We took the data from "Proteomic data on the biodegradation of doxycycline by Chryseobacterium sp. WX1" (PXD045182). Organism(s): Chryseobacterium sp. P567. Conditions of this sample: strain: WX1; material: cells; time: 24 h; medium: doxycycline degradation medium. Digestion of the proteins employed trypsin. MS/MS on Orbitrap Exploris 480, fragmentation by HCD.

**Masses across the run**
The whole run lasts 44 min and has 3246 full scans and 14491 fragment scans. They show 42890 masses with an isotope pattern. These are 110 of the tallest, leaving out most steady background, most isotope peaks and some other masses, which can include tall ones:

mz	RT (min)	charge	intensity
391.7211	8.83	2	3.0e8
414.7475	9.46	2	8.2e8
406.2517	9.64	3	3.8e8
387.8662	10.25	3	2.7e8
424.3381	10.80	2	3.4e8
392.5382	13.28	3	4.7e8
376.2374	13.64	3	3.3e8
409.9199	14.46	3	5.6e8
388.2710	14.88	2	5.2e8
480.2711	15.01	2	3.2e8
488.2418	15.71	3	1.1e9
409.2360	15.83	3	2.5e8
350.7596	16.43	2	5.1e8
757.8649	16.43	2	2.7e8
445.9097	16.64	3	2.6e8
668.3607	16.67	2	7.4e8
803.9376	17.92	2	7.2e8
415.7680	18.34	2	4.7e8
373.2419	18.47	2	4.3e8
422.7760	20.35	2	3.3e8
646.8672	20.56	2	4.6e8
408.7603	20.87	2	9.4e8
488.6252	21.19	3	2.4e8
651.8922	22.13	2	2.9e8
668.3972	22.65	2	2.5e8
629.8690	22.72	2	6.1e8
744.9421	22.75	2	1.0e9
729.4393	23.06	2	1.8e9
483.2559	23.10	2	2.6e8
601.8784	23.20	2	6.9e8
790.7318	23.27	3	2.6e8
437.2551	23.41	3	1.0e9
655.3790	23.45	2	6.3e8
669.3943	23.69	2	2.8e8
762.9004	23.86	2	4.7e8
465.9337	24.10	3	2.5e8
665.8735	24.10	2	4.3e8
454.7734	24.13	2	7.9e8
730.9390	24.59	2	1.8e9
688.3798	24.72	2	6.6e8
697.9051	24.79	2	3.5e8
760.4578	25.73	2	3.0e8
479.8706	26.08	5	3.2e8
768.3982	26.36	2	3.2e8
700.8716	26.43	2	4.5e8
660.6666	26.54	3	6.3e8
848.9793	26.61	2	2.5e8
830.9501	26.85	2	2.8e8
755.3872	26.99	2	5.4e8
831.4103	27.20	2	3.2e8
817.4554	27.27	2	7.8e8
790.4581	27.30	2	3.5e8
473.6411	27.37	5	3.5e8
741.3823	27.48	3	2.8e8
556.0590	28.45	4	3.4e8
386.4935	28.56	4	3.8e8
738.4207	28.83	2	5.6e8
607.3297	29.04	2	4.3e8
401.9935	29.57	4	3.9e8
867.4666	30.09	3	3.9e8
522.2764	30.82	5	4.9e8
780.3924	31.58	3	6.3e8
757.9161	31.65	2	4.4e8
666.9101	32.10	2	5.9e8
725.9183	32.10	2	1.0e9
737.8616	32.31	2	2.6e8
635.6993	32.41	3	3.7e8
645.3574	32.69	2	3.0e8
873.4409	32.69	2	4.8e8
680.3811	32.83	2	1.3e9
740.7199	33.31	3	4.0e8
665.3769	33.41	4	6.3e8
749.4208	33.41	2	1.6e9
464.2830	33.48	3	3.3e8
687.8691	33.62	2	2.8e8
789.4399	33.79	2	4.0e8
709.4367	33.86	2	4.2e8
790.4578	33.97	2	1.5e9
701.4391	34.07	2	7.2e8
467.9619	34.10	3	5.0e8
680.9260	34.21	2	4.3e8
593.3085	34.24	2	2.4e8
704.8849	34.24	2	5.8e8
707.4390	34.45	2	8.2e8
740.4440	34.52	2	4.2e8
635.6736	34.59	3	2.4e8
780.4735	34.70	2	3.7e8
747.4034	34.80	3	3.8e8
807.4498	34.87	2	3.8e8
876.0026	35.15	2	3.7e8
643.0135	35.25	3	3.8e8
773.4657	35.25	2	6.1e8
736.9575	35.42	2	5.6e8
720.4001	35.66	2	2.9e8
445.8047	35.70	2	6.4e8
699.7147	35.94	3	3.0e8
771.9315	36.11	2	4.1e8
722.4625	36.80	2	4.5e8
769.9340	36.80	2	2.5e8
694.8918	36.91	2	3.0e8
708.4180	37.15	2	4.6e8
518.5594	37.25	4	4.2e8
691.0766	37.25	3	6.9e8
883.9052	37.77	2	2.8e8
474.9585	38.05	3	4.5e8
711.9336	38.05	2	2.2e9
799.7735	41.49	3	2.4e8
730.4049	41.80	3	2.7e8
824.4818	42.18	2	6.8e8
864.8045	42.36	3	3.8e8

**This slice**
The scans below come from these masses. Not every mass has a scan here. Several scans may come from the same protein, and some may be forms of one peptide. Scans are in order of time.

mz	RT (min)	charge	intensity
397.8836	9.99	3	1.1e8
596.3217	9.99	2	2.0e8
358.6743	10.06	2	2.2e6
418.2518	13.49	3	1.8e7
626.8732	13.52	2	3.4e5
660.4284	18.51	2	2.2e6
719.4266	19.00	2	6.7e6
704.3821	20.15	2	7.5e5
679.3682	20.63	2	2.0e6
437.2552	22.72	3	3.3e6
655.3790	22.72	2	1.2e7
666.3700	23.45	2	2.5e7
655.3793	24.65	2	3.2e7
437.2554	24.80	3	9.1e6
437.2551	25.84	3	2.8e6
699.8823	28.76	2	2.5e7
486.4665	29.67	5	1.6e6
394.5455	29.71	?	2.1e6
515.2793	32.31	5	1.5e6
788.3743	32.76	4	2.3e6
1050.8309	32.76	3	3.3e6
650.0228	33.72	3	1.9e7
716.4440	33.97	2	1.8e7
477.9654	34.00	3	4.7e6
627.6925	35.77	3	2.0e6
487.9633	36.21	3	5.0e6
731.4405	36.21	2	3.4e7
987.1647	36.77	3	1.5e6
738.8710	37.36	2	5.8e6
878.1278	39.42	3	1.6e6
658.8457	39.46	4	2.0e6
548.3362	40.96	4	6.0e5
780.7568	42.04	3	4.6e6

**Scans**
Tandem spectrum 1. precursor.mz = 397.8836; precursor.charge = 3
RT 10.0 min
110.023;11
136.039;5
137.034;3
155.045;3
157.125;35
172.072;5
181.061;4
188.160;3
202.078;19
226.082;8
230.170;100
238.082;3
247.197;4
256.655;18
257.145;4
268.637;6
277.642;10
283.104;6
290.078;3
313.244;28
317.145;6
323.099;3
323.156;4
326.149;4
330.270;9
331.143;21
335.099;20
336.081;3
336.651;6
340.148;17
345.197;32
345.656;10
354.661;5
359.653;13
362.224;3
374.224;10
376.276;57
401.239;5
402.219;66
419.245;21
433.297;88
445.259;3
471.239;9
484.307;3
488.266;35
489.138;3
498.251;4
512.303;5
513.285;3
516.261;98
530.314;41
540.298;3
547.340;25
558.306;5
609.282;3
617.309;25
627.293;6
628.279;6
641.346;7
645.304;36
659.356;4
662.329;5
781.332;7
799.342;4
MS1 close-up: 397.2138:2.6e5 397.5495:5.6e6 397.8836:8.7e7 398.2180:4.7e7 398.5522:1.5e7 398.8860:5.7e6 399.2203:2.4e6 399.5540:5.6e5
Peptide: [TMT6plex]-DGNENGK[TMT6plex]
Confidence: 99%
Runners-up: none close
Source protein: OmpA family protein (EU348_11990, A0A411DNB2, Chryseobacterium indologenes)
Peak identities: [(230.170, "cleaved tag"), (516.261, "b3"), (433.297, "y2"), (402.219, "b2"), (376.276, "y1"), (530.314, "y3-NH3"), (645.304, "b4"), (488.266, "a3"), (345.197, "b1"), (617.309, "a4"), (547.340, "y3"), (374.224, "a2"), (627.293, "b4-H2O"), (628.279, "b4-NH3"), (172.072, "int GN"), (498.251, "b3-H2O"), (799.342, "b6-NH3"), (659.356, "y4-NH3")]

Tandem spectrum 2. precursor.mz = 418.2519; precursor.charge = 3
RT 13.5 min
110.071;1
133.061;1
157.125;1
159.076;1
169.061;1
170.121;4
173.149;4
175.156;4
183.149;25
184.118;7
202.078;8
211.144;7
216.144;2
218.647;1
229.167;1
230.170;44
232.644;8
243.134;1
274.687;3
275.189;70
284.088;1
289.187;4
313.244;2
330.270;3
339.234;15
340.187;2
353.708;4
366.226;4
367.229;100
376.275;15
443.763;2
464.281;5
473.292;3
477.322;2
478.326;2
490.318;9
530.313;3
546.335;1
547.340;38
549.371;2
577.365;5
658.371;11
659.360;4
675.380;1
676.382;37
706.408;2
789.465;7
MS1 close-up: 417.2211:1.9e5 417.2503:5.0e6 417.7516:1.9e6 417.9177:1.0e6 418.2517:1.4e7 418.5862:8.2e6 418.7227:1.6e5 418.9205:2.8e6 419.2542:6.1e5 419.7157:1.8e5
Peptide: [TMT6plex]-HPLEGNK[TMT6plex]
Confidence: 99%
Runners-up: none close
Source protein: Uncharacterized protein (CRDW_14570, A0ABN7CCV2, Chryseobacterium gambrini)
Peak identities: [(367.229, "b1"), (230.170, "cleaved tag"), (547.340, "y3"), (676.382, "y4"), (183.149, "int PL-CO"), (339.234, "a1"), (376.275, "y1"), (658.371, "y4-H2O"), (490.318, "y2"), (232.644, "b2++"), (211.144, "int PL"), (184.118, "b1++"), (789.465, "y5"), (464.281, "b2"), (577.365, "b3"), (289.187, "b3++"), (659.360, "y4-NH3"), (353.708, "b4++"), (530.313, "y3-NH3"), (473.292, "y2-NH3"), (340.187, "int PLE"), (706.408, "b4"), (443.763, "y6++"), (549.371, "a3"), (110.071, "imm. H"), (243.134, "int LE")]

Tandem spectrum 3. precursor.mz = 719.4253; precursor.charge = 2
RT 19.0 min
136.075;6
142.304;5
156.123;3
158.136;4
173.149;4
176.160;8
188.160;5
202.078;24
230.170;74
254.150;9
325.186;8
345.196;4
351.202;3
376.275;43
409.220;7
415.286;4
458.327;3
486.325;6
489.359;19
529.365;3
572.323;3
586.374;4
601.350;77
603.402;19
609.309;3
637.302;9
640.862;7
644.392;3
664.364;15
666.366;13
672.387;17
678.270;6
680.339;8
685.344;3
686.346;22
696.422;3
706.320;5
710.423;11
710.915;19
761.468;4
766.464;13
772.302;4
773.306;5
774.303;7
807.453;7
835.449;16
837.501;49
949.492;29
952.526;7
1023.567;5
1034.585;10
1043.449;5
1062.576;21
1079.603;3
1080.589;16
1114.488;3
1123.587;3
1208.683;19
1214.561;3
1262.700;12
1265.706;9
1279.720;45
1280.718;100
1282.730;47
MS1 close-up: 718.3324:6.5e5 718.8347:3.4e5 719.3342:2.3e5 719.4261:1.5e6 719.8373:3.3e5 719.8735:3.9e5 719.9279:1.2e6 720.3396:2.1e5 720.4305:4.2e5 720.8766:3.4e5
Peptide: K[TMT6plex]GADAYNLK[TMT6plex]
Confidence: 50%
Runners-up: [TMT6plex]-KGADAYNLK[TMT6plex] (45%)
The doubt is over which residue is modified.
Source protein: OmpA family protein (EU348_11990, A0A411DNB2, Chryseobacterium indologenes)
Peak identities, assuming the first: [(601.350, "b4"), (230.170, "cleaved tag"), (837.501, "y5"), (376.275, "y1"), (949.492, "b7"), (1062.576, "b8"), (710.915, "p-NH3++"), (489.359, "y2"), (603.402, "y3"), (672.387, "b5"), (1080.589, "y8"), (835.449, "b6"), (766.464, "y4"), (710.423, "p-H2O++"), (1034.585, "a8"), (807.453, "a6"), (409.220, "b6-H2O++"), (952.526, "y6"), (486.325, "b3"), (136.075, "imm. Y"), (1023.567, "y7"), (415.286, "b2"), (586.374, "y3-NH3"), (644.392, "a5"), (458.327, "a3")]

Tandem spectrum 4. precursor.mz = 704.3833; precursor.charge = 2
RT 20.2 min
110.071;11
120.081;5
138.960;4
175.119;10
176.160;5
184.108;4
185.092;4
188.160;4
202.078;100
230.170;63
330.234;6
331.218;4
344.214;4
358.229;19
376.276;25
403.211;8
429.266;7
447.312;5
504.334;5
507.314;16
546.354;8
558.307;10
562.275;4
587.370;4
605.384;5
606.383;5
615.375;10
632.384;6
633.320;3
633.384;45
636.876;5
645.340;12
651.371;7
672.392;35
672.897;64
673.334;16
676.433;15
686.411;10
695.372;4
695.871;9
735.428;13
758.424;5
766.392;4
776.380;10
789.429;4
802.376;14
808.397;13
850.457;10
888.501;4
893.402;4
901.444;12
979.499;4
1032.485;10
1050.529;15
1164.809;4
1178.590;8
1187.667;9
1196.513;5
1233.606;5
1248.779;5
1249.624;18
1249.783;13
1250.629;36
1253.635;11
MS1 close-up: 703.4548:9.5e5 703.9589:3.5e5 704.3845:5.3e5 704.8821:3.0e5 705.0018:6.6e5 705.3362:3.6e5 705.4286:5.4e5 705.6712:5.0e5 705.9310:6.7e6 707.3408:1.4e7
Peptide: [TMT6plex]-QAEDEVMK[TMT6plex]
Confidence: 99%
Runners-up: none close
Source protein: Response regulator transcription factor (EU348_04100, A0A411DJ61, Chryseobacterium indologenes)
Peak identities: [(230.170, "cleaved tag"), (376.276, "y1"), (358.229, "b1"), (673.334, "b4"), (507.314, "y2"), (1050.529, "y7"), (802.376, "b5"), (735.428, "y4"), (645.340, "a4"), (901.444, "b6"), (850.457, "y5"), (558.307, "b3"), (1032.485, "b7"), (695.871, "p-NH3++"), (429.266, "b2"), (330.234, "a1"), (606.383, "y3"), (695.372, "p-H2O++"), (979.499, "y6")]

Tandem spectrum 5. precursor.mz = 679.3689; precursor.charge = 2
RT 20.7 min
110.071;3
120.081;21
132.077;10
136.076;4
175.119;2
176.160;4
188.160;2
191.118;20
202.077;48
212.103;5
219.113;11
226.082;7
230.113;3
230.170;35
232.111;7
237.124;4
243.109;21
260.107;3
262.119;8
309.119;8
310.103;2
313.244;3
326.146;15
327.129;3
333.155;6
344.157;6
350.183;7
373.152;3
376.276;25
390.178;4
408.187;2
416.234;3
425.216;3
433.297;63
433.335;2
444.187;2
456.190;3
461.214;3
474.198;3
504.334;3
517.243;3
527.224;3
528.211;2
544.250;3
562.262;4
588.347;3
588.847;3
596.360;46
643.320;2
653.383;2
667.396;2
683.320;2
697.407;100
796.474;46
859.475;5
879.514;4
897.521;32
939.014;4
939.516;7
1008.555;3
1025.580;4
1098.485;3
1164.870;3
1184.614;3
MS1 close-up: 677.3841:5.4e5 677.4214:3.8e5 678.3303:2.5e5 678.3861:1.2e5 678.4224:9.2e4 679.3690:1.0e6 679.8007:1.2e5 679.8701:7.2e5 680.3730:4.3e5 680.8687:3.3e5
Peptide: AFNQTVTYGK[TMT6plex]
Confidence: 99%
Runners-up: none close
Source protein: DNA polymerase III subunit delta (holA, A0A411DKW2, Chryseobacterium indologenes)
Peak identities: [(697.407, "y4"), (433.297, "y2"), (596.360, "y3"), (796.474, "y5"), (230.170, "cleaved tag"), (897.521, "y6"), (376.276, "y1"), (120.081, "imm. F"), (243.109, "int NQ"), (191.118, "a2"), (326.146, "int NQT-H2O"), (219.113, "b2"), (262.119, "int FN"), (333.155, "b3"), (344.157, "int NQT"), (212.103, "int QT-H2O"), (1025.580, "y7"), (390.178, "int FNQ"), (136.076, "imm. Y"), (879.514, "y6-H2O"), (562.262, "b5"), (544.250, "b5-H2O"), (230.113, "int QT"), (1008.555, "y7-NH3"), (461.214, "b4"), (643.320, "b6-H2O"), (444.187, "b4-NH3")]

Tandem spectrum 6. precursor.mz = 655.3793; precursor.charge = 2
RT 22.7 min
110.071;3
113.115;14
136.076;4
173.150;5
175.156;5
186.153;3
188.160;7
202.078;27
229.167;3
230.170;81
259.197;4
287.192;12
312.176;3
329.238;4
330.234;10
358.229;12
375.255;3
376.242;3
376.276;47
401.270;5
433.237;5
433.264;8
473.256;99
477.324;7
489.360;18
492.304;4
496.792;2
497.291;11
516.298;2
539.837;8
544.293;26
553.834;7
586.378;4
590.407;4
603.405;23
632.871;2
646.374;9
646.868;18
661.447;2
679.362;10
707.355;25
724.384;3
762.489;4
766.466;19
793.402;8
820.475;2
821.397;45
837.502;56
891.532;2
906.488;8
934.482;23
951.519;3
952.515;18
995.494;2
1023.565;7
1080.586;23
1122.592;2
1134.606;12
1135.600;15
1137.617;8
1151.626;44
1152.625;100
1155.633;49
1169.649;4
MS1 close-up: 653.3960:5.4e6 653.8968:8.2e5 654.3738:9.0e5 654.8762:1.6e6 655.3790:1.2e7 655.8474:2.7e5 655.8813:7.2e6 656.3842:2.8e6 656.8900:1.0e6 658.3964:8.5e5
Peptide: [TMT6plex]-GADAYNLK[TMT6plex]
Confidence: 99%
Runners-up: none close
Source protein: OmpA family protein (EU348_11990, A0A411DNB2, Chryseobacterium indologenes)
Peak identities: [(473.256, "b3"), (230.170, "cleaved tag"), (837.502, "y5"), (376.276, "y1"), (821.397, "b6"), (544.293, "b4"), (707.355, "b5"), (603.405, "y3"), (934.482, "b7"), (766.466, "y4"), (489.360, "y2"), (646.868, "p-NH3++"), (358.229, "b2"), (287.192, "b1"), (679.362, "a5"), (330.234, "a2"), (646.374, "p-H2O++"), (906.488, "a7"), (793.402, "a6"), (1023.565, "y7"), (586.378, "y3-NH3"), (259.197, "a1"), (136.076, "imm. Y"), (820.475, "y5-NH3"), (516.298, "a4")]

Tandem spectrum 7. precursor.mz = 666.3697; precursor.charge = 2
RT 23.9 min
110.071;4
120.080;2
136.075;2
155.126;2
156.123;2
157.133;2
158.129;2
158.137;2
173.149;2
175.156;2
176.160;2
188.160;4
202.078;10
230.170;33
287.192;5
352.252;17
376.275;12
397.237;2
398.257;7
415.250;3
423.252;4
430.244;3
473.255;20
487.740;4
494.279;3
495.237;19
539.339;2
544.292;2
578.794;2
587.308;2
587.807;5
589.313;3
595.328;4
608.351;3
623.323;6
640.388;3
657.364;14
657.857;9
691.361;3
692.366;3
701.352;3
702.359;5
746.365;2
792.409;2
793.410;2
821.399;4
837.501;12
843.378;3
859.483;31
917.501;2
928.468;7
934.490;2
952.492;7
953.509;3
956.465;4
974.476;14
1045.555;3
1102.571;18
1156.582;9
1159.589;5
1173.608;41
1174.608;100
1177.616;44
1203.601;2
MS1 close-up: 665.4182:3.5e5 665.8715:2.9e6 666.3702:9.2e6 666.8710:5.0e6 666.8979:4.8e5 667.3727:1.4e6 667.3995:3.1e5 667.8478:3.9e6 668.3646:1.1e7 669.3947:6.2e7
Peptide: no peptide assigned

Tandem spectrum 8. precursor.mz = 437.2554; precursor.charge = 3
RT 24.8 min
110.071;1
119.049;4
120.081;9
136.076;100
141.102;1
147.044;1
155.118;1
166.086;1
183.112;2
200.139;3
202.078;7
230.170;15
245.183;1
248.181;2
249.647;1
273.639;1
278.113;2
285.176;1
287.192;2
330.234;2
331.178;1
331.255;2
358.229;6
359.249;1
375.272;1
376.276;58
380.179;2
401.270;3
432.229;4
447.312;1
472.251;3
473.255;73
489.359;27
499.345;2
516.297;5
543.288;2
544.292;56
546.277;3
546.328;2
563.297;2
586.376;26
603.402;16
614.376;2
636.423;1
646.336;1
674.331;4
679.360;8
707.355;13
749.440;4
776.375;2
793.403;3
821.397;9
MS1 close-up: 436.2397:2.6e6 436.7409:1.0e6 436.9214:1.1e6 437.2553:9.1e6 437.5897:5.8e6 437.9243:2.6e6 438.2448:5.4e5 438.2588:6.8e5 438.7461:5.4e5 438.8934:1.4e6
The same neutral mass as scan 6, at another charge, but 2 min later. Recurring here: scan 6's b2, b3, b4, b5, b6, y1, y2 and y3.
Peptide: [TMT6plex]-GADAYNLK[TMT6plex]
Confidence: 99%
Runners-up: none close
Source protein: OmpA family protein (EU348_11990, A0A411DNB2, Chryseobacterium indologenes)
Peak identities: [(136.076, "imm. Y"), (473.255, "b3"), (376.276, "y1"), (544.292, "b4"), (489.359, "y2"), (586.376, "y3-NH3"), (603.402, "y3"), (230.170, "cleaved tag"), (707.355, "b5"), (821.397, "b6"), (679.360, "a5"), (358.229, "b2"), (516.297, "a4"), (749.440, "y4-NH3"), (793.403, "a6"), (287.192, "b1"), (278.113, "int YN"), (330.234, "a2"), (359.249, "y1-NH3"), (245.183, "y2++")]

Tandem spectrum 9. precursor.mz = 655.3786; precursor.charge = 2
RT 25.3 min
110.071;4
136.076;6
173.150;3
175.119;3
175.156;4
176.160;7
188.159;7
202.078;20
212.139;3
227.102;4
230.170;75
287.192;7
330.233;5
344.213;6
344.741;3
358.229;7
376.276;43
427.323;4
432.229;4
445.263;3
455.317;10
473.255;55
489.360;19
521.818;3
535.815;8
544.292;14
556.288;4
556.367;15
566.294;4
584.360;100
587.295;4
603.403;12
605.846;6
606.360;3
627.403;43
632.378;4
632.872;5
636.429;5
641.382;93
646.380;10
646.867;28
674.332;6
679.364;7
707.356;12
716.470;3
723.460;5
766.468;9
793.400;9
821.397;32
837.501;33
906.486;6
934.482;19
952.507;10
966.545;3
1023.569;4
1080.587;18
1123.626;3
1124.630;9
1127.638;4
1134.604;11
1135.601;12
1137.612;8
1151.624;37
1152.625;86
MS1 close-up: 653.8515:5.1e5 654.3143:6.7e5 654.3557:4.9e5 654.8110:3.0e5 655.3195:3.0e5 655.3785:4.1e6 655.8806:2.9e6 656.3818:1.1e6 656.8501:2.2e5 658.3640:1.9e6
Same precursor as scan 6, but 3 min later. Recurring here: that scan's b6, b7, y1, y2, y3, y4, y5 and y7.
Peptide: [TMT6plex]-GADAYNLK[TMT6plex]
Confidence: 99%
Runners-up: none close
Source protein: OmpA family protein (EU348_11990, A0A411DNB2, Chryseobacterium indologenes)
Peak identities: [(230.170, "cleaved tag"), (473.255, "b3"), (376.276, "y1"), (837.501, "y5"), (821.397, "b6"), (646.867, "p-NH3++"), (934.482, "b7"), (489.360, "y2"), (544.292, "b4"), (603.403, "y3"), (707.356, "b5"), (646.380, "p-H2O++"), (766.468, "y4"), (793.400, "a6"), (358.229, "b2"), (287.192, "b1"), (679.364, "a5"), (906.486, "a7"), (136.076, "imm. Y"), (330.233, "a2"), (1023.569, "y7"), (445.263, "a3")]

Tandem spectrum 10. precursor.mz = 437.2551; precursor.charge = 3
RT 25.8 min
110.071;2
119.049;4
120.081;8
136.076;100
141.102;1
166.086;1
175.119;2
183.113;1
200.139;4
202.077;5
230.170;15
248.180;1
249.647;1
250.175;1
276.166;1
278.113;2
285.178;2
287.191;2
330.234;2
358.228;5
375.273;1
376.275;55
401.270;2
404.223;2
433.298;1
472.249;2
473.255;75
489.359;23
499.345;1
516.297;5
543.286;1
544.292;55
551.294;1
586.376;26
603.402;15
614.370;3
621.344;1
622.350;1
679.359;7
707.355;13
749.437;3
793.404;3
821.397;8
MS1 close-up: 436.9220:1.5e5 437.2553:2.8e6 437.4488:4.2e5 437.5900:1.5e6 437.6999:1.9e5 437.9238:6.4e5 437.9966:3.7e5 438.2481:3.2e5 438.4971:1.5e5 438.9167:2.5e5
Same neutral mass as scan 6, at another charge, but 3 min later. The peaks in common include that scan's b2, b3, b4, b5, b6, y1, y2 and y3.
Peptide: [TMT6plex]-GADAYNLK[TMT6plex]
Confidence: 99%
Runners-up: none close
Source protein: OmpA family protein (EU348_11990, A0A411DNB2, Chryseobacterium indologenes)
Peak identities: [(136.076, "imm. Y"), (473.255, "b3"), (544.292, "b4"), (376.275, "y1"), (586.376, "y3-NH3"), (489.359, "y2"), (230.170, "cleaved tag"), (603.402, "y3"), (707.355, "b5"), (821.397, "b6"), (679.359, "a5"), (516.297, "a4"), (358.228, "b2"), (749.437, "y4-NH3"), (793.404, "a6"), (278.113, "int YN"), (287.191, "b1"), (330.234, "a2")]

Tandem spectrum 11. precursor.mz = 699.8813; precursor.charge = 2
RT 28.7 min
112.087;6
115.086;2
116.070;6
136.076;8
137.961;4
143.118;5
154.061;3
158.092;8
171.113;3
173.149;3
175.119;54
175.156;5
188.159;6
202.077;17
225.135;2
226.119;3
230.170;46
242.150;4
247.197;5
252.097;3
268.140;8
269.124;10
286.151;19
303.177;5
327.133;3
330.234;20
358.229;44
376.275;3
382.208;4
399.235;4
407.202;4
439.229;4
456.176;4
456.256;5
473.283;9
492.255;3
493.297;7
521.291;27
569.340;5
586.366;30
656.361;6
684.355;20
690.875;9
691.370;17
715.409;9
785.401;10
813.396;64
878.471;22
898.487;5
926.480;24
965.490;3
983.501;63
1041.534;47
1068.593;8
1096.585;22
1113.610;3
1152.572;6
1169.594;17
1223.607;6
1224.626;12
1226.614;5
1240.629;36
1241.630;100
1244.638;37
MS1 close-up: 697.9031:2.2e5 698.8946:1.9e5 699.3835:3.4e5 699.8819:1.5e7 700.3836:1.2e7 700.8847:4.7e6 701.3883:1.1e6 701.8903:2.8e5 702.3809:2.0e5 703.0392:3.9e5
Peptide: [TMT6plex]-QYYELGLQR
Confidence: 99%
Runners-up: none close
Source protein: Thioredoxin family protein (EU348_06585, A0A411DKH4, Chryseobacterium indologenes)
Peak identities: [(813.396, "b4"), (983.501, "b6"), (175.119, "y1"), (1041.534, "y8"), (230.170, "cleaved tag"), (358.229, "b1"), (586.366, "y5"), (521.291, "b2"), (926.480, "b5"), (878.471, "y7"), (1096.585, "b7"), (684.355, "b3"), (330.234, "a1"), (286.151, "y2-NH3"), (691.370, "p-NH3++"), (785.401, "a4"), (715.409, "y6"), (690.875, "p-H2O++"), (473.283, "y4"), (158.092, "y1-NH3"), (136.076, "imm. Y"), (1068.593, "a7"), (493.297, "a2"), (656.361, "a3"), (112.087, "imm. R-NH3"), (569.340, "y5-NH3"), (303.177, "y2"), (456.256, "y4-NH3"), (143.118, "int LG-CO"), (898.487, "a5"), (242.150, "int LQ"), (456.176, "int YYE"), (399.235, "y3-NH3"), (171.113, "int LG"), (327.133, "int YY"), (965.490, "b6-H2O")]

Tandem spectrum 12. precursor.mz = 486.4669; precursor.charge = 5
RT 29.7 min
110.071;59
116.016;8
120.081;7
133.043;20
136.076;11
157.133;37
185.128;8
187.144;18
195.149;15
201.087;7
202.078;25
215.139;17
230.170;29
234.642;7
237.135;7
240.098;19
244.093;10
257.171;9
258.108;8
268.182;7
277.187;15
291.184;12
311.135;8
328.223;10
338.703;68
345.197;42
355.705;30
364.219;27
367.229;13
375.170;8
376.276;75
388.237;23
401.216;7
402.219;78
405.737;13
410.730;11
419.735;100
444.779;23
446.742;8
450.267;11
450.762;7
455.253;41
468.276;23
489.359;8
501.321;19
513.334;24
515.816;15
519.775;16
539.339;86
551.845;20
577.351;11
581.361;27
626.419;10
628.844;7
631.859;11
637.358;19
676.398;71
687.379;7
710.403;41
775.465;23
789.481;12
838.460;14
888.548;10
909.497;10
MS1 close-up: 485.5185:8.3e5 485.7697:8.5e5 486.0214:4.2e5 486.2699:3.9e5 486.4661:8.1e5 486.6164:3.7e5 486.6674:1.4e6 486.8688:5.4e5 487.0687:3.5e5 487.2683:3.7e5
Peptide: [TMT6plex]-HTLEQAEQC[Carbamidomethyl]TILVHYK[TMT6plex]
Confidence: 99%
Runners-up: none close
Source protein: ATP-dependent Clp protease adaptor ClpS (EG352_04295, A0A1Z3W0S9, Chryseobacterium indologenes)
Peak identities: [(419.735, "b5++"), (539.339, "y2"), (376.276, "y1"), (676.398, "y3"), (338.703, "y3++"), (110.071, "imm. H"), (710.403, "b4"), (455.253, "b6++"), (355.705, "b4++"), (230.170, "cleaved tag"), (581.361, "b3"), (444.779, "y5++"), (388.237, "y4++"), (775.465, "y4"), (468.276, "b2"), (551.845, "y7++"), (133.043, "imm. C(cam)"), (240.098, "int EQ-H2O"), (501.321, "y6++"), (187.144, "int TL-CO"), (215.139, "int TL"), (519.775, "b7++"), (838.460, "b5"), (367.229, "b1"), (291.184, "b3++"), (410.730, "b5-H2O++"), (631.859, "y8++"), (136.076, "imm. Y"), (450.267, "b2-H2O"), (328.223, "int TIL"), (909.497, "b6"), (888.548, "y5"), (446.742, "b6-NH3++"), (375.170, "int C[Carbamidomethyl]TI"), (258.108, "int EQ"), (687.379, "y9-NH3++"), (237.135, "int VH"), (234.642, "b2++"), (201.087, "int AE")]

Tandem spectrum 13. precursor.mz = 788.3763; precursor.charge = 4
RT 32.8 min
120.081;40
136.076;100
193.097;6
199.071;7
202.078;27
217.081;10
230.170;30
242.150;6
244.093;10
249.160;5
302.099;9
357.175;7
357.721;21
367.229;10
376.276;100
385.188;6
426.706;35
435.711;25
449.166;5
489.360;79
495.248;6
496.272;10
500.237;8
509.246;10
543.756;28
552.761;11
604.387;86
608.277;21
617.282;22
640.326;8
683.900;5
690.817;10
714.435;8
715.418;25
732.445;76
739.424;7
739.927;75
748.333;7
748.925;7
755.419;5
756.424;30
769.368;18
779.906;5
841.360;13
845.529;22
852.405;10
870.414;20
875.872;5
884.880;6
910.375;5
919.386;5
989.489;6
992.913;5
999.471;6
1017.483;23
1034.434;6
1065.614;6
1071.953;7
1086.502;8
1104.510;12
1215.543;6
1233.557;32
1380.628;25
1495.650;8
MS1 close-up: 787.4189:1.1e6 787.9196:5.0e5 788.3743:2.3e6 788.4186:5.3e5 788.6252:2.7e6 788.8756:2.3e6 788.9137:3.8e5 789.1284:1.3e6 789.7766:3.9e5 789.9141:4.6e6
Peptide: [TMT6plex]-HEGSETFSEFN[Deamidated]GESSETGYIQDIK[TMT6plex]
Confidence: 99%
Runners-up: none close
Source protein: Uncharacterized protein (EU348_15205, A0A411DQ22, Chryseobacterium indologenes)
Peak identities: [(376.276, "y1"), (136.076, "imm. Y"), (604.387, "y3"), (489.360, "y2"), (732.445, "y4"), (120.081, "imm. F"), (426.706, "b6-H2O++"), (1233.557, "b9"), (230.170, "cleaved tag"), (543.756, "b8-H2O++"), (715.418, "y4-NH3"), (435.711, "b6++"), (1380.628, "b10"), (1017.483, "b7"), (845.529, "y5"), (617.282, "b9++"), (357.721, "y4-H2O++"), (608.277, "b9-H2O++"), (870.414, "b6"), (769.368, "b5"), (841.360, "b13++"), (1104.510, "b8"), (552.761, "b8++"), (217.081, "int SE"), (690.817, "b10++"), (852.405, "b6-H2O"), (244.093, "int QD"), (367.229, "b1"), (509.246, "b7++"), (496.272, "b2"), (302.099, "int N[Deamidated]GE"), (1495.650, "b11"), (640.326, "b4"), (714.435, "y4-H2O"), (500.237, "b7-H2O++"), (1086.502, "b8-H2O"), (748.333, "b11++"), (1071.953, "b18++"), (199.071, "int SE-H2O"), (357.175, "int IQD"), (884.880, "b14++"), (385.188, "b5++"), (989.489, "a7"), (1065.614, "y7"), (242.150, "int IQ"), (1215.543, "b9-H2O"), (999.471, "b7-H2O"), (1034.434, "b17-H2O++"), (875.872, "b14-H2O++"), (449.166, "int EFN[Deamidated]G"), (919.386, "b15-H2O++"), (992.913, "b16++")]

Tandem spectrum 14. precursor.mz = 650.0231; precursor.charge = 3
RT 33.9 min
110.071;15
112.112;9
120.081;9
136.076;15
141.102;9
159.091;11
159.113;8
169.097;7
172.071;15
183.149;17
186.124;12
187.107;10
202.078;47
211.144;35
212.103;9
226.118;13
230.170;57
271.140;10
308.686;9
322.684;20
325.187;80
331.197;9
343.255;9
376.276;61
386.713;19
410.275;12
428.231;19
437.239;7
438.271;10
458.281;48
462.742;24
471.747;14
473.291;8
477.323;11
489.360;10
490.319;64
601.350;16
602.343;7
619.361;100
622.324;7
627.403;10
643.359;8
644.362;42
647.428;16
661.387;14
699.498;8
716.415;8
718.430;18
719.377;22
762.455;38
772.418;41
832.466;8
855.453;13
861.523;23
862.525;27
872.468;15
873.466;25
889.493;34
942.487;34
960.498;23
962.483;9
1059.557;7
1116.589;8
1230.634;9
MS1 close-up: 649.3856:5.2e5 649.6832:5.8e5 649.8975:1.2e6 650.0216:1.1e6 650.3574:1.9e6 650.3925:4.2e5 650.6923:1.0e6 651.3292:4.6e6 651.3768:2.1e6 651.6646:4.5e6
Peptide: [TMT6plex]-IDWQTSVGNVENK[TMT6plex]
Confidence: 99%
Runners-up: none close
Source protein: OmpA family protein (EU348_11990, A0A411DNB2, Chryseobacterium indologenes)
Peak identities: [(619.361, "y3"), (490.319, "y2"), (376.276, "y1"), (230.170, "cleaved tag"), (458.281, "b2"), (644.362, "b3"), (772.418, "b4"), (889.493, "y6"), (942.487, "b6-H2O"), (873.466, "b5"), (960.498, "b6"), (718.430, "y4"), (601.350, "y3-H2O"), (172.071, "int GN"), (872.468, "y6-NH3"), (855.453, "b5-H2O"), (159.091, "imm. W"), (187.107, "int SV"), (271.140, "int VGN"), (343.255, "b1"), (1230.634, "b9"), (832.466, "y5"), (1116.589, "b8"), (159.113, "int SV-CO"), (473.291, "y2-NH3"), (169.097, "int SV-H2O")]

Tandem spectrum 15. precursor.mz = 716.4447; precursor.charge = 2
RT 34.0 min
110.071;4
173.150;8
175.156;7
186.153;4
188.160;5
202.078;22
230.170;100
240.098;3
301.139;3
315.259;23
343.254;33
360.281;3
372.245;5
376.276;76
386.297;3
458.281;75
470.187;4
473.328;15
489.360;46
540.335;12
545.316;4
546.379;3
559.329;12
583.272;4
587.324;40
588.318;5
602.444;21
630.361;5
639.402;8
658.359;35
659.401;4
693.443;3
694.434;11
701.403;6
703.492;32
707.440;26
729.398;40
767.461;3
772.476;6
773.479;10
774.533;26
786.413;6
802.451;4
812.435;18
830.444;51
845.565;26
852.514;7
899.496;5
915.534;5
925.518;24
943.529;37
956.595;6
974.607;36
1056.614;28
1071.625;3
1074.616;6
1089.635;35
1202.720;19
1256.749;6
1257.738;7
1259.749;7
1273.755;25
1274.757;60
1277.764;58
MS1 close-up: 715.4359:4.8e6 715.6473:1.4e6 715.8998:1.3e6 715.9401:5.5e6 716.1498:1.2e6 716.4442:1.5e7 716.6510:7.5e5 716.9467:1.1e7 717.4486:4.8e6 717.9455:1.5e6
Peptide: [TMT6plex]-LDQ[Deamidated]AATIIK[TMT6plex]
Confidence: 99%
Runners-up: none close
Source protein: OmpA family protein (EU348_11990, A0A411DNB2, Chryseobacterium indologenes)
Peak identities: [(230.170, "cleaved tag"), (376.276, "y1"), (458.281, "b2"), (830.444, "b6"), (489.360, "y2"), (729.398, "b5"), (587.324, "b3"), (943.529, "b7"), (974.607, "y7"), (1089.635, "y8"), (658.359, "b4"), (343.254, "b1"), (703.492, "y4"), (1056.614, "b8"), (774.533, "y5"), (707.440, "p-H2O++"), (845.565, "y6"), (925.518, "b7-H2O"), (315.259, "a1"), (602.444, "y3"), (812.435, "b6-H2O"), (559.329, "a3"), (701.403, "a5"), (956.595, "y7-H2O"), (915.534, "a7"), (802.451, "a6"), (545.316, "y8++"), (1071.625, "y8-H2O")]

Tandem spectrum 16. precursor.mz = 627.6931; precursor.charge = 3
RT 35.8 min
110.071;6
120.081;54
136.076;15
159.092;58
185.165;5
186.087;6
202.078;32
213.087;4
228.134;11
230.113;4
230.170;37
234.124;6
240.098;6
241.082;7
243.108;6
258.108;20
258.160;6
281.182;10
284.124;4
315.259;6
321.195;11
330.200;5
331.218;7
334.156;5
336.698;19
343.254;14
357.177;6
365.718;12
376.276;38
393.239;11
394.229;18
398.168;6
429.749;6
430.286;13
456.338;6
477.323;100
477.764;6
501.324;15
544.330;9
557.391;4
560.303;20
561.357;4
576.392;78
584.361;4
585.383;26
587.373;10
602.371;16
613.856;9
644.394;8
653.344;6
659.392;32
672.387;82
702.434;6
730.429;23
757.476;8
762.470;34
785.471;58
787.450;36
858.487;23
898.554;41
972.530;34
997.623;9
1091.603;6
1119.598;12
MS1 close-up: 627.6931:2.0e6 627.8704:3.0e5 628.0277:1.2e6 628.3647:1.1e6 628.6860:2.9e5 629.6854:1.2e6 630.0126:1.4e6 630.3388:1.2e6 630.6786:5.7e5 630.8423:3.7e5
Peptide: [TMT6plex]-TVATGAGANFWVTK[TMT6plex]
Confidence: 99%
Runners-up: none close
Source protein: OmpA family protein (EU348_11990, A0A411DNB2, Chryseobacterium indologenes)
Peak identities: [(477.323, "y2"), (576.392, "y3"), (159.092, "imm. W"), (120.081, "imm. F"), (376.276, "y1"), (230.170, "cleaved tag"), (787.450, "b7"), (972.530, "b9"), (762.470, "y4"), (659.392, "b5"), (858.487, "b8"), (730.429, "b6"), (602.371, "b4"), (501.324, "b3"), (430.286, "b2"), (1119.598, "b10"), (331.218, "b1"), (186.087, "int AN"), (243.108, "int GAN"), (1091.603, "a10"), (702.434, "a6"), (334.156, "int FW"), (584.361, "b4-H2O"), (230.113, "int ATG")]

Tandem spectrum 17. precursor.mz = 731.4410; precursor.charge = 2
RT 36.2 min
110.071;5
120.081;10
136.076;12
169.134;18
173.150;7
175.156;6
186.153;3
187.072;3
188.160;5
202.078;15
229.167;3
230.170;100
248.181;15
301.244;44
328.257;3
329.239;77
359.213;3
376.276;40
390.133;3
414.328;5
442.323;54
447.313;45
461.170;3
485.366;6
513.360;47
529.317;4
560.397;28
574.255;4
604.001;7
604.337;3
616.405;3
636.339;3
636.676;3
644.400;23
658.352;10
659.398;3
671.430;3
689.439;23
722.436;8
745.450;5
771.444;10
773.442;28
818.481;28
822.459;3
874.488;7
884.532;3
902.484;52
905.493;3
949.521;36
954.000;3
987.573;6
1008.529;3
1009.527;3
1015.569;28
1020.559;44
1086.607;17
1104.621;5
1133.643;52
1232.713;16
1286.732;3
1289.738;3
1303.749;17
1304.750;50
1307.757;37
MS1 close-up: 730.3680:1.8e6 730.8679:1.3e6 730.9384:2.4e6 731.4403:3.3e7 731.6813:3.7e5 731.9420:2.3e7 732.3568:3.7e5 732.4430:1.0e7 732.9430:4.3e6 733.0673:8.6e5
Peptide: [TMT6plex]-VLAMEEIAK[TMT6plex]
Confidence: 99%
Runners-up: none close
Source protein: Cyclohex-1-ene-1-carbonyl-CoA dehydrogenase (EU348_08455, A0A411DLF9, Chryseobacterium indologenes)
Peak identities: [(230.170, "cleaved tag"), (329.239, "b1"), (442.323, "b2"), (902.484, "b6"), (1133.643, "y8"), (513.360, "b3"), (447.313, "y2"), (301.244, "a1"), (1020.559, "y7"), (376.276, "y1"), (949.521, "y6"), (1015.569, "b7"), (560.397, "y3"), (773.442, "b5"), (818.481, "y5"), (689.439, "y4"), (644.400, "b4"), (1086.607, "b8"), (722.436, "p-H2O++"), (874.488, "a6"), (485.366, "a3"), (987.573, "a7"), (414.328, "a2"), (745.450, "a5"), (390.133, "int MEE"), (616.405, "a4"), (671.430, "y4-H2O"), (461.170, "int AMEE")]

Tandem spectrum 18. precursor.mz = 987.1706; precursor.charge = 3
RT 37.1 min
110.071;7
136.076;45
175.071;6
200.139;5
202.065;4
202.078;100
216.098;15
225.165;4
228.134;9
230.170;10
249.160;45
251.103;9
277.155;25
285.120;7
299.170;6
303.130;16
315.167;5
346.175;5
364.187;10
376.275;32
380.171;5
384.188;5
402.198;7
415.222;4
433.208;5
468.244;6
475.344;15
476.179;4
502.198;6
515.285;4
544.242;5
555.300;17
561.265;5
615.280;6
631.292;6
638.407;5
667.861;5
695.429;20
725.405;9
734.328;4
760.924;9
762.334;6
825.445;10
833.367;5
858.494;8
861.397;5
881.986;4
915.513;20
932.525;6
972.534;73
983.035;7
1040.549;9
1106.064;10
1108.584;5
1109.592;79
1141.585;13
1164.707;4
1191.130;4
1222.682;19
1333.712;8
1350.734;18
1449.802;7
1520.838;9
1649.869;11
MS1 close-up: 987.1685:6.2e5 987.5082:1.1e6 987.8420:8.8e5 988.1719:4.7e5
Peptide: LYSSQVAMDTTIEAVQIHGGYGYVK[TMT6plex]
Confidence: 99%
Runners-up: none close
Source protein: Cyclohex-1-ene-1-carbonyl-CoA dehydrogenase (EU348_08455, A0A411DLF9, Chryseobacterium indologenes)
Peak identities: [(1109.592, "y8"), (972.534, "y7"), (136.076, "imm. Y"), (249.160, "a2"), (376.275, "y1"), (277.155, "b2"), (695.429, "y4"), (915.513, "y6"), (1222.682, "y9"), (1350.734, "y10"), (555.300, "y8++"), (303.130, "int SSQ"), (475.344, "y2"), (216.098, "int SQ"), (1141.585, "y19++"), (1649.869, "y13"), (230.170, "cleaved tag"), (825.445, "y13++"), (1106.064, "y18++"), (364.187, "b3"), (228.134, "int QV"), (1520.838, "y12"), (760.924, "y12++"), (1040.549, "y17++"), (251.103, "int YS"), (725.405, "y11++"), (858.494, "y5"), (1333.712, "y10-NH3"), (285.120, "int SSQ-H2O"), (1449.802, "y11"), (983.035, "y16++"), (402.198, "int SSQV"), (110.071, "imm. H"), (175.071, "int SS"), (299.170, "int QVA"), (638.407, "y3"), (561.265, "b5-H2O"), (315.167, "int SQV"), (346.175, "b3-H2O"), (433.208, "b4-H2O"), (200.139, "int QV-CO"), (1191.130, "y20++"), (881.986, "y14++")]

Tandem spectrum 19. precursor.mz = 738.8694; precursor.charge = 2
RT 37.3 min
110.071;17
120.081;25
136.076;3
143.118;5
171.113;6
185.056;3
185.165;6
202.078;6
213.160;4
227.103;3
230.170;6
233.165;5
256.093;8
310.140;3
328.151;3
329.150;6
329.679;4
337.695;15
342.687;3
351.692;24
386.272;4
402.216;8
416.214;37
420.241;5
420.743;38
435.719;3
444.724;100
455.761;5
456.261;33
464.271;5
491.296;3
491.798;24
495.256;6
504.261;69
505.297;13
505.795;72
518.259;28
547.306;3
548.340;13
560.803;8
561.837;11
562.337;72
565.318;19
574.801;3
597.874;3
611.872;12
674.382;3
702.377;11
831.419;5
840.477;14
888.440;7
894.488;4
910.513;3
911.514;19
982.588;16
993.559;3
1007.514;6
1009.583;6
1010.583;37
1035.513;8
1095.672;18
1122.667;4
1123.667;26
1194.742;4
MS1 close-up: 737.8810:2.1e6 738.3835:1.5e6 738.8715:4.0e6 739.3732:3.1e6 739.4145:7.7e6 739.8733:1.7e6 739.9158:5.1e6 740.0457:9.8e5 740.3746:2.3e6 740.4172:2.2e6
Peptide: [TMT6plex]-AYTHEGFIFY
Confidence: 98%
Runners-up: none close
Source protein: Pyridoxine/pyridoxamine 5'-phosphate oxidase (pdxH, A0A411DJZ6, Chryseobacterium indologenes)
Peak identities: [(444.724, "b6++"), (416.214, "b5++"), (518.259, "b7++"), (120.081, "imm. F"), (565.318, "b3"), (110.071, "imm. H"), (702.377, "b4"), (1035.513, "b7"), (888.440, "b6"), (1007.514, "a7"), (329.150, "y2"), (230.170, "cleaved tag"), (464.271, "b2"), (831.419, "b5"), (136.076, "imm. Y"), (674.382, "a4"), (435.719, "b6-H2O++"), (574.801, "b8++"), (547.306, "b3-H2O")]

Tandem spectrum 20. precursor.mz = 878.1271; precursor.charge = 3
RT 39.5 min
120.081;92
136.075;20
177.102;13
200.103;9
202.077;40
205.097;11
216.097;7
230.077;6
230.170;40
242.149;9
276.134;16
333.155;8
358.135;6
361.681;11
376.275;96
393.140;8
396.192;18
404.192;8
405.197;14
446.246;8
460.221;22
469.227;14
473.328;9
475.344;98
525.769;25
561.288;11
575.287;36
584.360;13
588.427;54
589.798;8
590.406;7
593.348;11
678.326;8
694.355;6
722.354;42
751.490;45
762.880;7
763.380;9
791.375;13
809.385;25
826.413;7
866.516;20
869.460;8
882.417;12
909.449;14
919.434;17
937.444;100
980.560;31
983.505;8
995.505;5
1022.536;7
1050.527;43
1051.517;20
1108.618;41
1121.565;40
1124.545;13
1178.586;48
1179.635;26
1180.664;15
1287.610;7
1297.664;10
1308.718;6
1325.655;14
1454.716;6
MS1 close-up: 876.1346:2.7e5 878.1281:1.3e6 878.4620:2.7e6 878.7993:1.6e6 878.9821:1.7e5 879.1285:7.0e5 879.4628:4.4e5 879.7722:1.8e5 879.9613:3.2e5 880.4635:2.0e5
Peptide: [TMT6plex]-SEEFSQLAGFQAGANDYIVK[TMT6plex]
Confidence: 99%
Runners-up: none close
Source protein: Phosphate regulon transcriptional regulatory protein PhoB (EG352_09595, A0A1Z3W3E8, Chryseobacterium indologenes)
Peak identities: [(937.444, "b6"), (475.344, "y2"), (376.275, "y1"), (120.081, "imm. F"), (588.427, "y3"), (1178.586, "b9"), (751.490, "y4"), (1050.527, "b7"), (722.354, "b4"), (1108.618, "y8"), (1121.565, "b8"), (230.170, "cleaved tag"), (575.287, "b3"), (980.560, "y6"), (809.385, "b5"), (866.516, "y5"), (136.075, "imm. Y"), (919.434, "b6-H2O"), (276.134, "int FQ"), (909.449, "a6"), (1325.655, "b10"), (177.102, "int GF-CO"), (791.375, "b5-H2O"), (205.097, "int GF"), (1297.664, "a10"), (200.103, "int QA"), (242.149, "int QL"), (446.246, "b2"), (393.140, "int NDY"), (333.155, "int GFQ"), (404.192, "int AGFQ"), (1022.536, "a7"), (216.097, "int SQ"), (230.077, "int ND"), (358.135, "int GAND"), (694.355, "a4")]

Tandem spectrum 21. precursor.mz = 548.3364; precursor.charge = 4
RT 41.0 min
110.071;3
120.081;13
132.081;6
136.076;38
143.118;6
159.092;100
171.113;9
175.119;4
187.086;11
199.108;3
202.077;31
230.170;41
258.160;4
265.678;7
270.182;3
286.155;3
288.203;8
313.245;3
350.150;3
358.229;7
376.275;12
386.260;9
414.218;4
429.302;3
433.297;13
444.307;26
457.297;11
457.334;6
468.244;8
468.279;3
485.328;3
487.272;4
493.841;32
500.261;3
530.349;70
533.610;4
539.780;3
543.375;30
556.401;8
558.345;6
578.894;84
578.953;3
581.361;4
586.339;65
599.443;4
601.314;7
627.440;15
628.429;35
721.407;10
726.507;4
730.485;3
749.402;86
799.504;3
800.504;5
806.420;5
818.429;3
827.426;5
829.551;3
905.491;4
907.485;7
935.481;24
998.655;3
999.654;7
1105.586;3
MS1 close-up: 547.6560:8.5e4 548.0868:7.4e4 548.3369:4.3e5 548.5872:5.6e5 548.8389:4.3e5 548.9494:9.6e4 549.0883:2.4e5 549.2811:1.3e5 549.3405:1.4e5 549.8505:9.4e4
Peptide: [TMT6plex]-GAVEYWVAVVK[TMT6plex]PGK[TMT6plex]
Confidence: 99%
Runners-up: none close
Source protein: Large ribosomal subunit protein uL16 (rplP, A0A1Z3W7F3, Chryseobacterium indologenes)
Peak identities: [(159.092, "imm. W"), (749.402, "b5"), (578.894, "y7++"), (530.349, "y3"), (586.339, "b4"), (230.170, "cleaved tag"), (136.076, "imm. Y"), (628.429, "y8++"), (493.841, "y5++"), (543.375, "y6++"), (444.307, "y4++"), (935.481, "b6"), (627.440, "int AVVK[TMT6plex]"), (433.297, "y2"), (376.275, "y1"), (457.297, "b3"), (721.407, "a5"), (171.113, "int AV"), (556.401, "int VVK[TMT6plex]"), (358.229, "b2"), (907.485, "a6"), (265.678, "y3++"), (143.118, "int AV-CO"), (457.334, "int VK[TMT6plex]"), (558.345, "a4"), (258.160, "int WV-CO"), (350.150, "int YW"), (485.328, "y5-NH3++"), (429.302, "a3"), (286.155, "int WV"), (1105.586, "b8"), (270.182, "int VAV")]

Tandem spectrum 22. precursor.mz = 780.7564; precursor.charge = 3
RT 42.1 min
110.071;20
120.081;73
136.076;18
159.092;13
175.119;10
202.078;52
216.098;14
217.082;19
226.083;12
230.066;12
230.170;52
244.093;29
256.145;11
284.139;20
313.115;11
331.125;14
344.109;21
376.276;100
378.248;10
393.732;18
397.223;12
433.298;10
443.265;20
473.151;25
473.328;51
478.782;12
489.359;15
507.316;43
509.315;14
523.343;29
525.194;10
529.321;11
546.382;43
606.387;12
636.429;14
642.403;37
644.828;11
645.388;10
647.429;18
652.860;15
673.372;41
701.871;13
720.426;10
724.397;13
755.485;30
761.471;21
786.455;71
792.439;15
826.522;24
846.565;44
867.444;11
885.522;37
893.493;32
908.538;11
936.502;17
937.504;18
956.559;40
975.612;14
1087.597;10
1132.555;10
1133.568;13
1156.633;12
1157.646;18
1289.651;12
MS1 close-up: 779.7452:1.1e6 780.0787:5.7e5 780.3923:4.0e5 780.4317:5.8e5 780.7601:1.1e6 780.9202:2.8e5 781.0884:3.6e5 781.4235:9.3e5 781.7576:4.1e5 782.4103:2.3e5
Peptide: [TMT6plex]-VTENLVAMSEEFNTGIK[TMT6plex]
Confidence: 99%
Runners-up: none close
Source protein: DUF47 domain-containing protein (EG352_20815, A0A1Z3VXT4, Chryseobacterium indologenes)
Peak identities: [(376.276, "y1"), (120.081, "imm. F"), (786.455, "b5"), (230.170, "cleaved tag"), (546.382, "y3"), (673.372, "b4"), (956.559, "b7"), (885.522, "b6"), (761.471, "y5"), (647.429, "y4"), (489.359, "y2"), (1156.633, "b9-H2O"), (908.538, "y6"), (1087.597, "b8")]

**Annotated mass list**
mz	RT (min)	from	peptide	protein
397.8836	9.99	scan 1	[TMT6plex]-DGNENGK[TMT6plex]	OmpA family protein (A0A411DNB2)
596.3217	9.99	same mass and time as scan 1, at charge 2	[TMT6plex]-DGNENGK[TMT6plex]	OmpA family protein (A0A411DNB2)
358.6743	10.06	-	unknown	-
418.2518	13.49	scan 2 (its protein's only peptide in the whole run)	[TMT6plex]-HPLEGNK[TMT6plex]	Uncharacterized protein (A0ABN7CCV2) (rests on one peptide)
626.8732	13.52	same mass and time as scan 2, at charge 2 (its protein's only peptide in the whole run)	[TMT6plex]-HPLEGNK[TMT6plex]	Uncharacterized protein (A0ABN7CCV2) (rests on one peptide)
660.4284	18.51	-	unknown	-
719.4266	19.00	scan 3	K[TMT6plex]GADAYNLK[TMT6plex] (site uncertain)	OmpA family protein (A0A411DNB2)
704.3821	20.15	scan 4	[TMT6plex]-QAEDEVMK[TMT6plex]	Response regulator transcription factor (A0A411DJ61)
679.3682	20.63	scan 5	AFNQTVTYGK[TMT6plex]	holA
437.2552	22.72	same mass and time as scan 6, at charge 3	[TMT6plex]-GADAYNLK[TMT6plex]	OmpA family protein (A0A411DNB2)
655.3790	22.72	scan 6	[TMT6plex]-GADAYNLK[TMT6plex]	OmpA family protein (A0A411DNB2)
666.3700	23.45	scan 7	unknown	-
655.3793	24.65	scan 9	[TMT6plex]-GADAYNLK[TMT6plex]	OmpA family protein (A0A411DNB2)
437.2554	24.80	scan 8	[TMT6plex]-GADAYNLK[TMT6plex]	OmpA family protein (A0A411DNB2)
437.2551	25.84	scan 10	[TMT6plex]-GADAYNLK[TMT6plex]	OmpA family protein (A0A411DNB2)
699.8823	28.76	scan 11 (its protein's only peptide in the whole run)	[TMT6plex]-QYYELGLQR	Thioredoxin family protein (A0A411DKH4) (rests on one peptide)
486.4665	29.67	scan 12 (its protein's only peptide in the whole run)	[TMT6plex]-HTLEQAEQC[Carbamidomethyl]TILVHYK[TMT6plex]	ATP-dependent Clp protease adaptor ClpS (A0A1Z3W0S9) (rests on one peptide)
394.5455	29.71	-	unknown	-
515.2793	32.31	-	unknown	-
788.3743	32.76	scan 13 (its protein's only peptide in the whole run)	[TMT6plex]-HEGSETFSEFN[Deamidated]GESSETGYIQDIK[TMT6plex]	Uncharacterized protein (A0A411DQ22) (rests on one peptide)
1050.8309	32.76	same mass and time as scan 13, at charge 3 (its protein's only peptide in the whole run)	[TMT6plex]-HEGSETFSEFN[Deamidated]GESSETGYIQDIK[TMT6plex]	Uncharacterized protein (A0A411DQ22) (rests on one peptide)
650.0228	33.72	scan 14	[TMT6plex]-IDWQTSVGNVENK[TMT6plex]	OmpA family protein (A0A411DNB2)
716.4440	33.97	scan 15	[TMT6plex]-LDQ[Deamidated]AATIIK[TMT6plex]	OmpA family protein (A0A411DNB2)
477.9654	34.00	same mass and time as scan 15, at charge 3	[TMT6plex]-LDQ[Deamidated]AATIIK[TMT6plex]	OmpA family protein (A0A411DNB2)
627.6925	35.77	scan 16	[TMT6plex]-TVATGAGANFWVTK[TMT6plex]	OmpA family protein (A0A411DNB2)
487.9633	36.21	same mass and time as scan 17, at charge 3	[TMT6plex]-VLAMEEIAK[TMT6plex]	Cyclohex-1-ene-1-carbonyl-CoA dehydrogenase (A0A411DLF9)
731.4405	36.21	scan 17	[TMT6plex]-VLAMEEIAK[TMT6plex]	Cyclohex-1-ene-1-carbonyl-CoA dehydrogenase (A0A411DLF9)
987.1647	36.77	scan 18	LYSSQVAMDTTIEAVQIHGGYGYVK[TMT6plex]	Cyclohex-1-ene-1-carbonyl-CoA dehydrogenase (A0A411DLF9)
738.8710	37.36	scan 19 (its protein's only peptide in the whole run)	[TMT6plex]-AYTHEGFIFY	pdxH (rests on one peptide)
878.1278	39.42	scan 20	[TMT6plex]-SEEFSQLAGFQAGANDYIVK[TMT6plex]	Phosphate regulon transcriptional regulatory protein PhoB (A0A1Z3W3E8)
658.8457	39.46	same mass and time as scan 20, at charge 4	[TMT6plex]-SEEFSQLAGFQAGANDYIVK[TMT6plex]	Phosphate regulon transcriptional regulatory protein PhoB (A0A1Z3W3E8)
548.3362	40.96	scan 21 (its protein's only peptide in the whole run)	[TMT6plex]-GAVEYWVAVVK[TMT6plex]PGK[TMT6plex]	rplP (rests on one peptide)
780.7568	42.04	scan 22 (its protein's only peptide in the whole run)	[TMT6plex]-VTENLVAMSEEFNTGIK[TMT6plex]	DUF47 domain-containing protein (A0A1Z3VXT4) (rests on one peptide)

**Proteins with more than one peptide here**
- Scans 1, 3, 6, 8, 9, 10, 14, 15 and 16: 6 peptides of OmpA family protein (EU348_11990, A0A411DNB2, Chryseobacterium indologenes). These scans cover residues 86-98, 169-175, 180-193, 376-384 and 400-408 of its 503 residues.
- Scans 17 and 18: 2 peptides of Cyclohex-1-ene-1-carbonyl-CoA dehydrogenase (EU348_08455, A0A411DLF9, Chryseobacterium indologenes). These scans cover residues 70-78 and 321-345 of its 379 residues.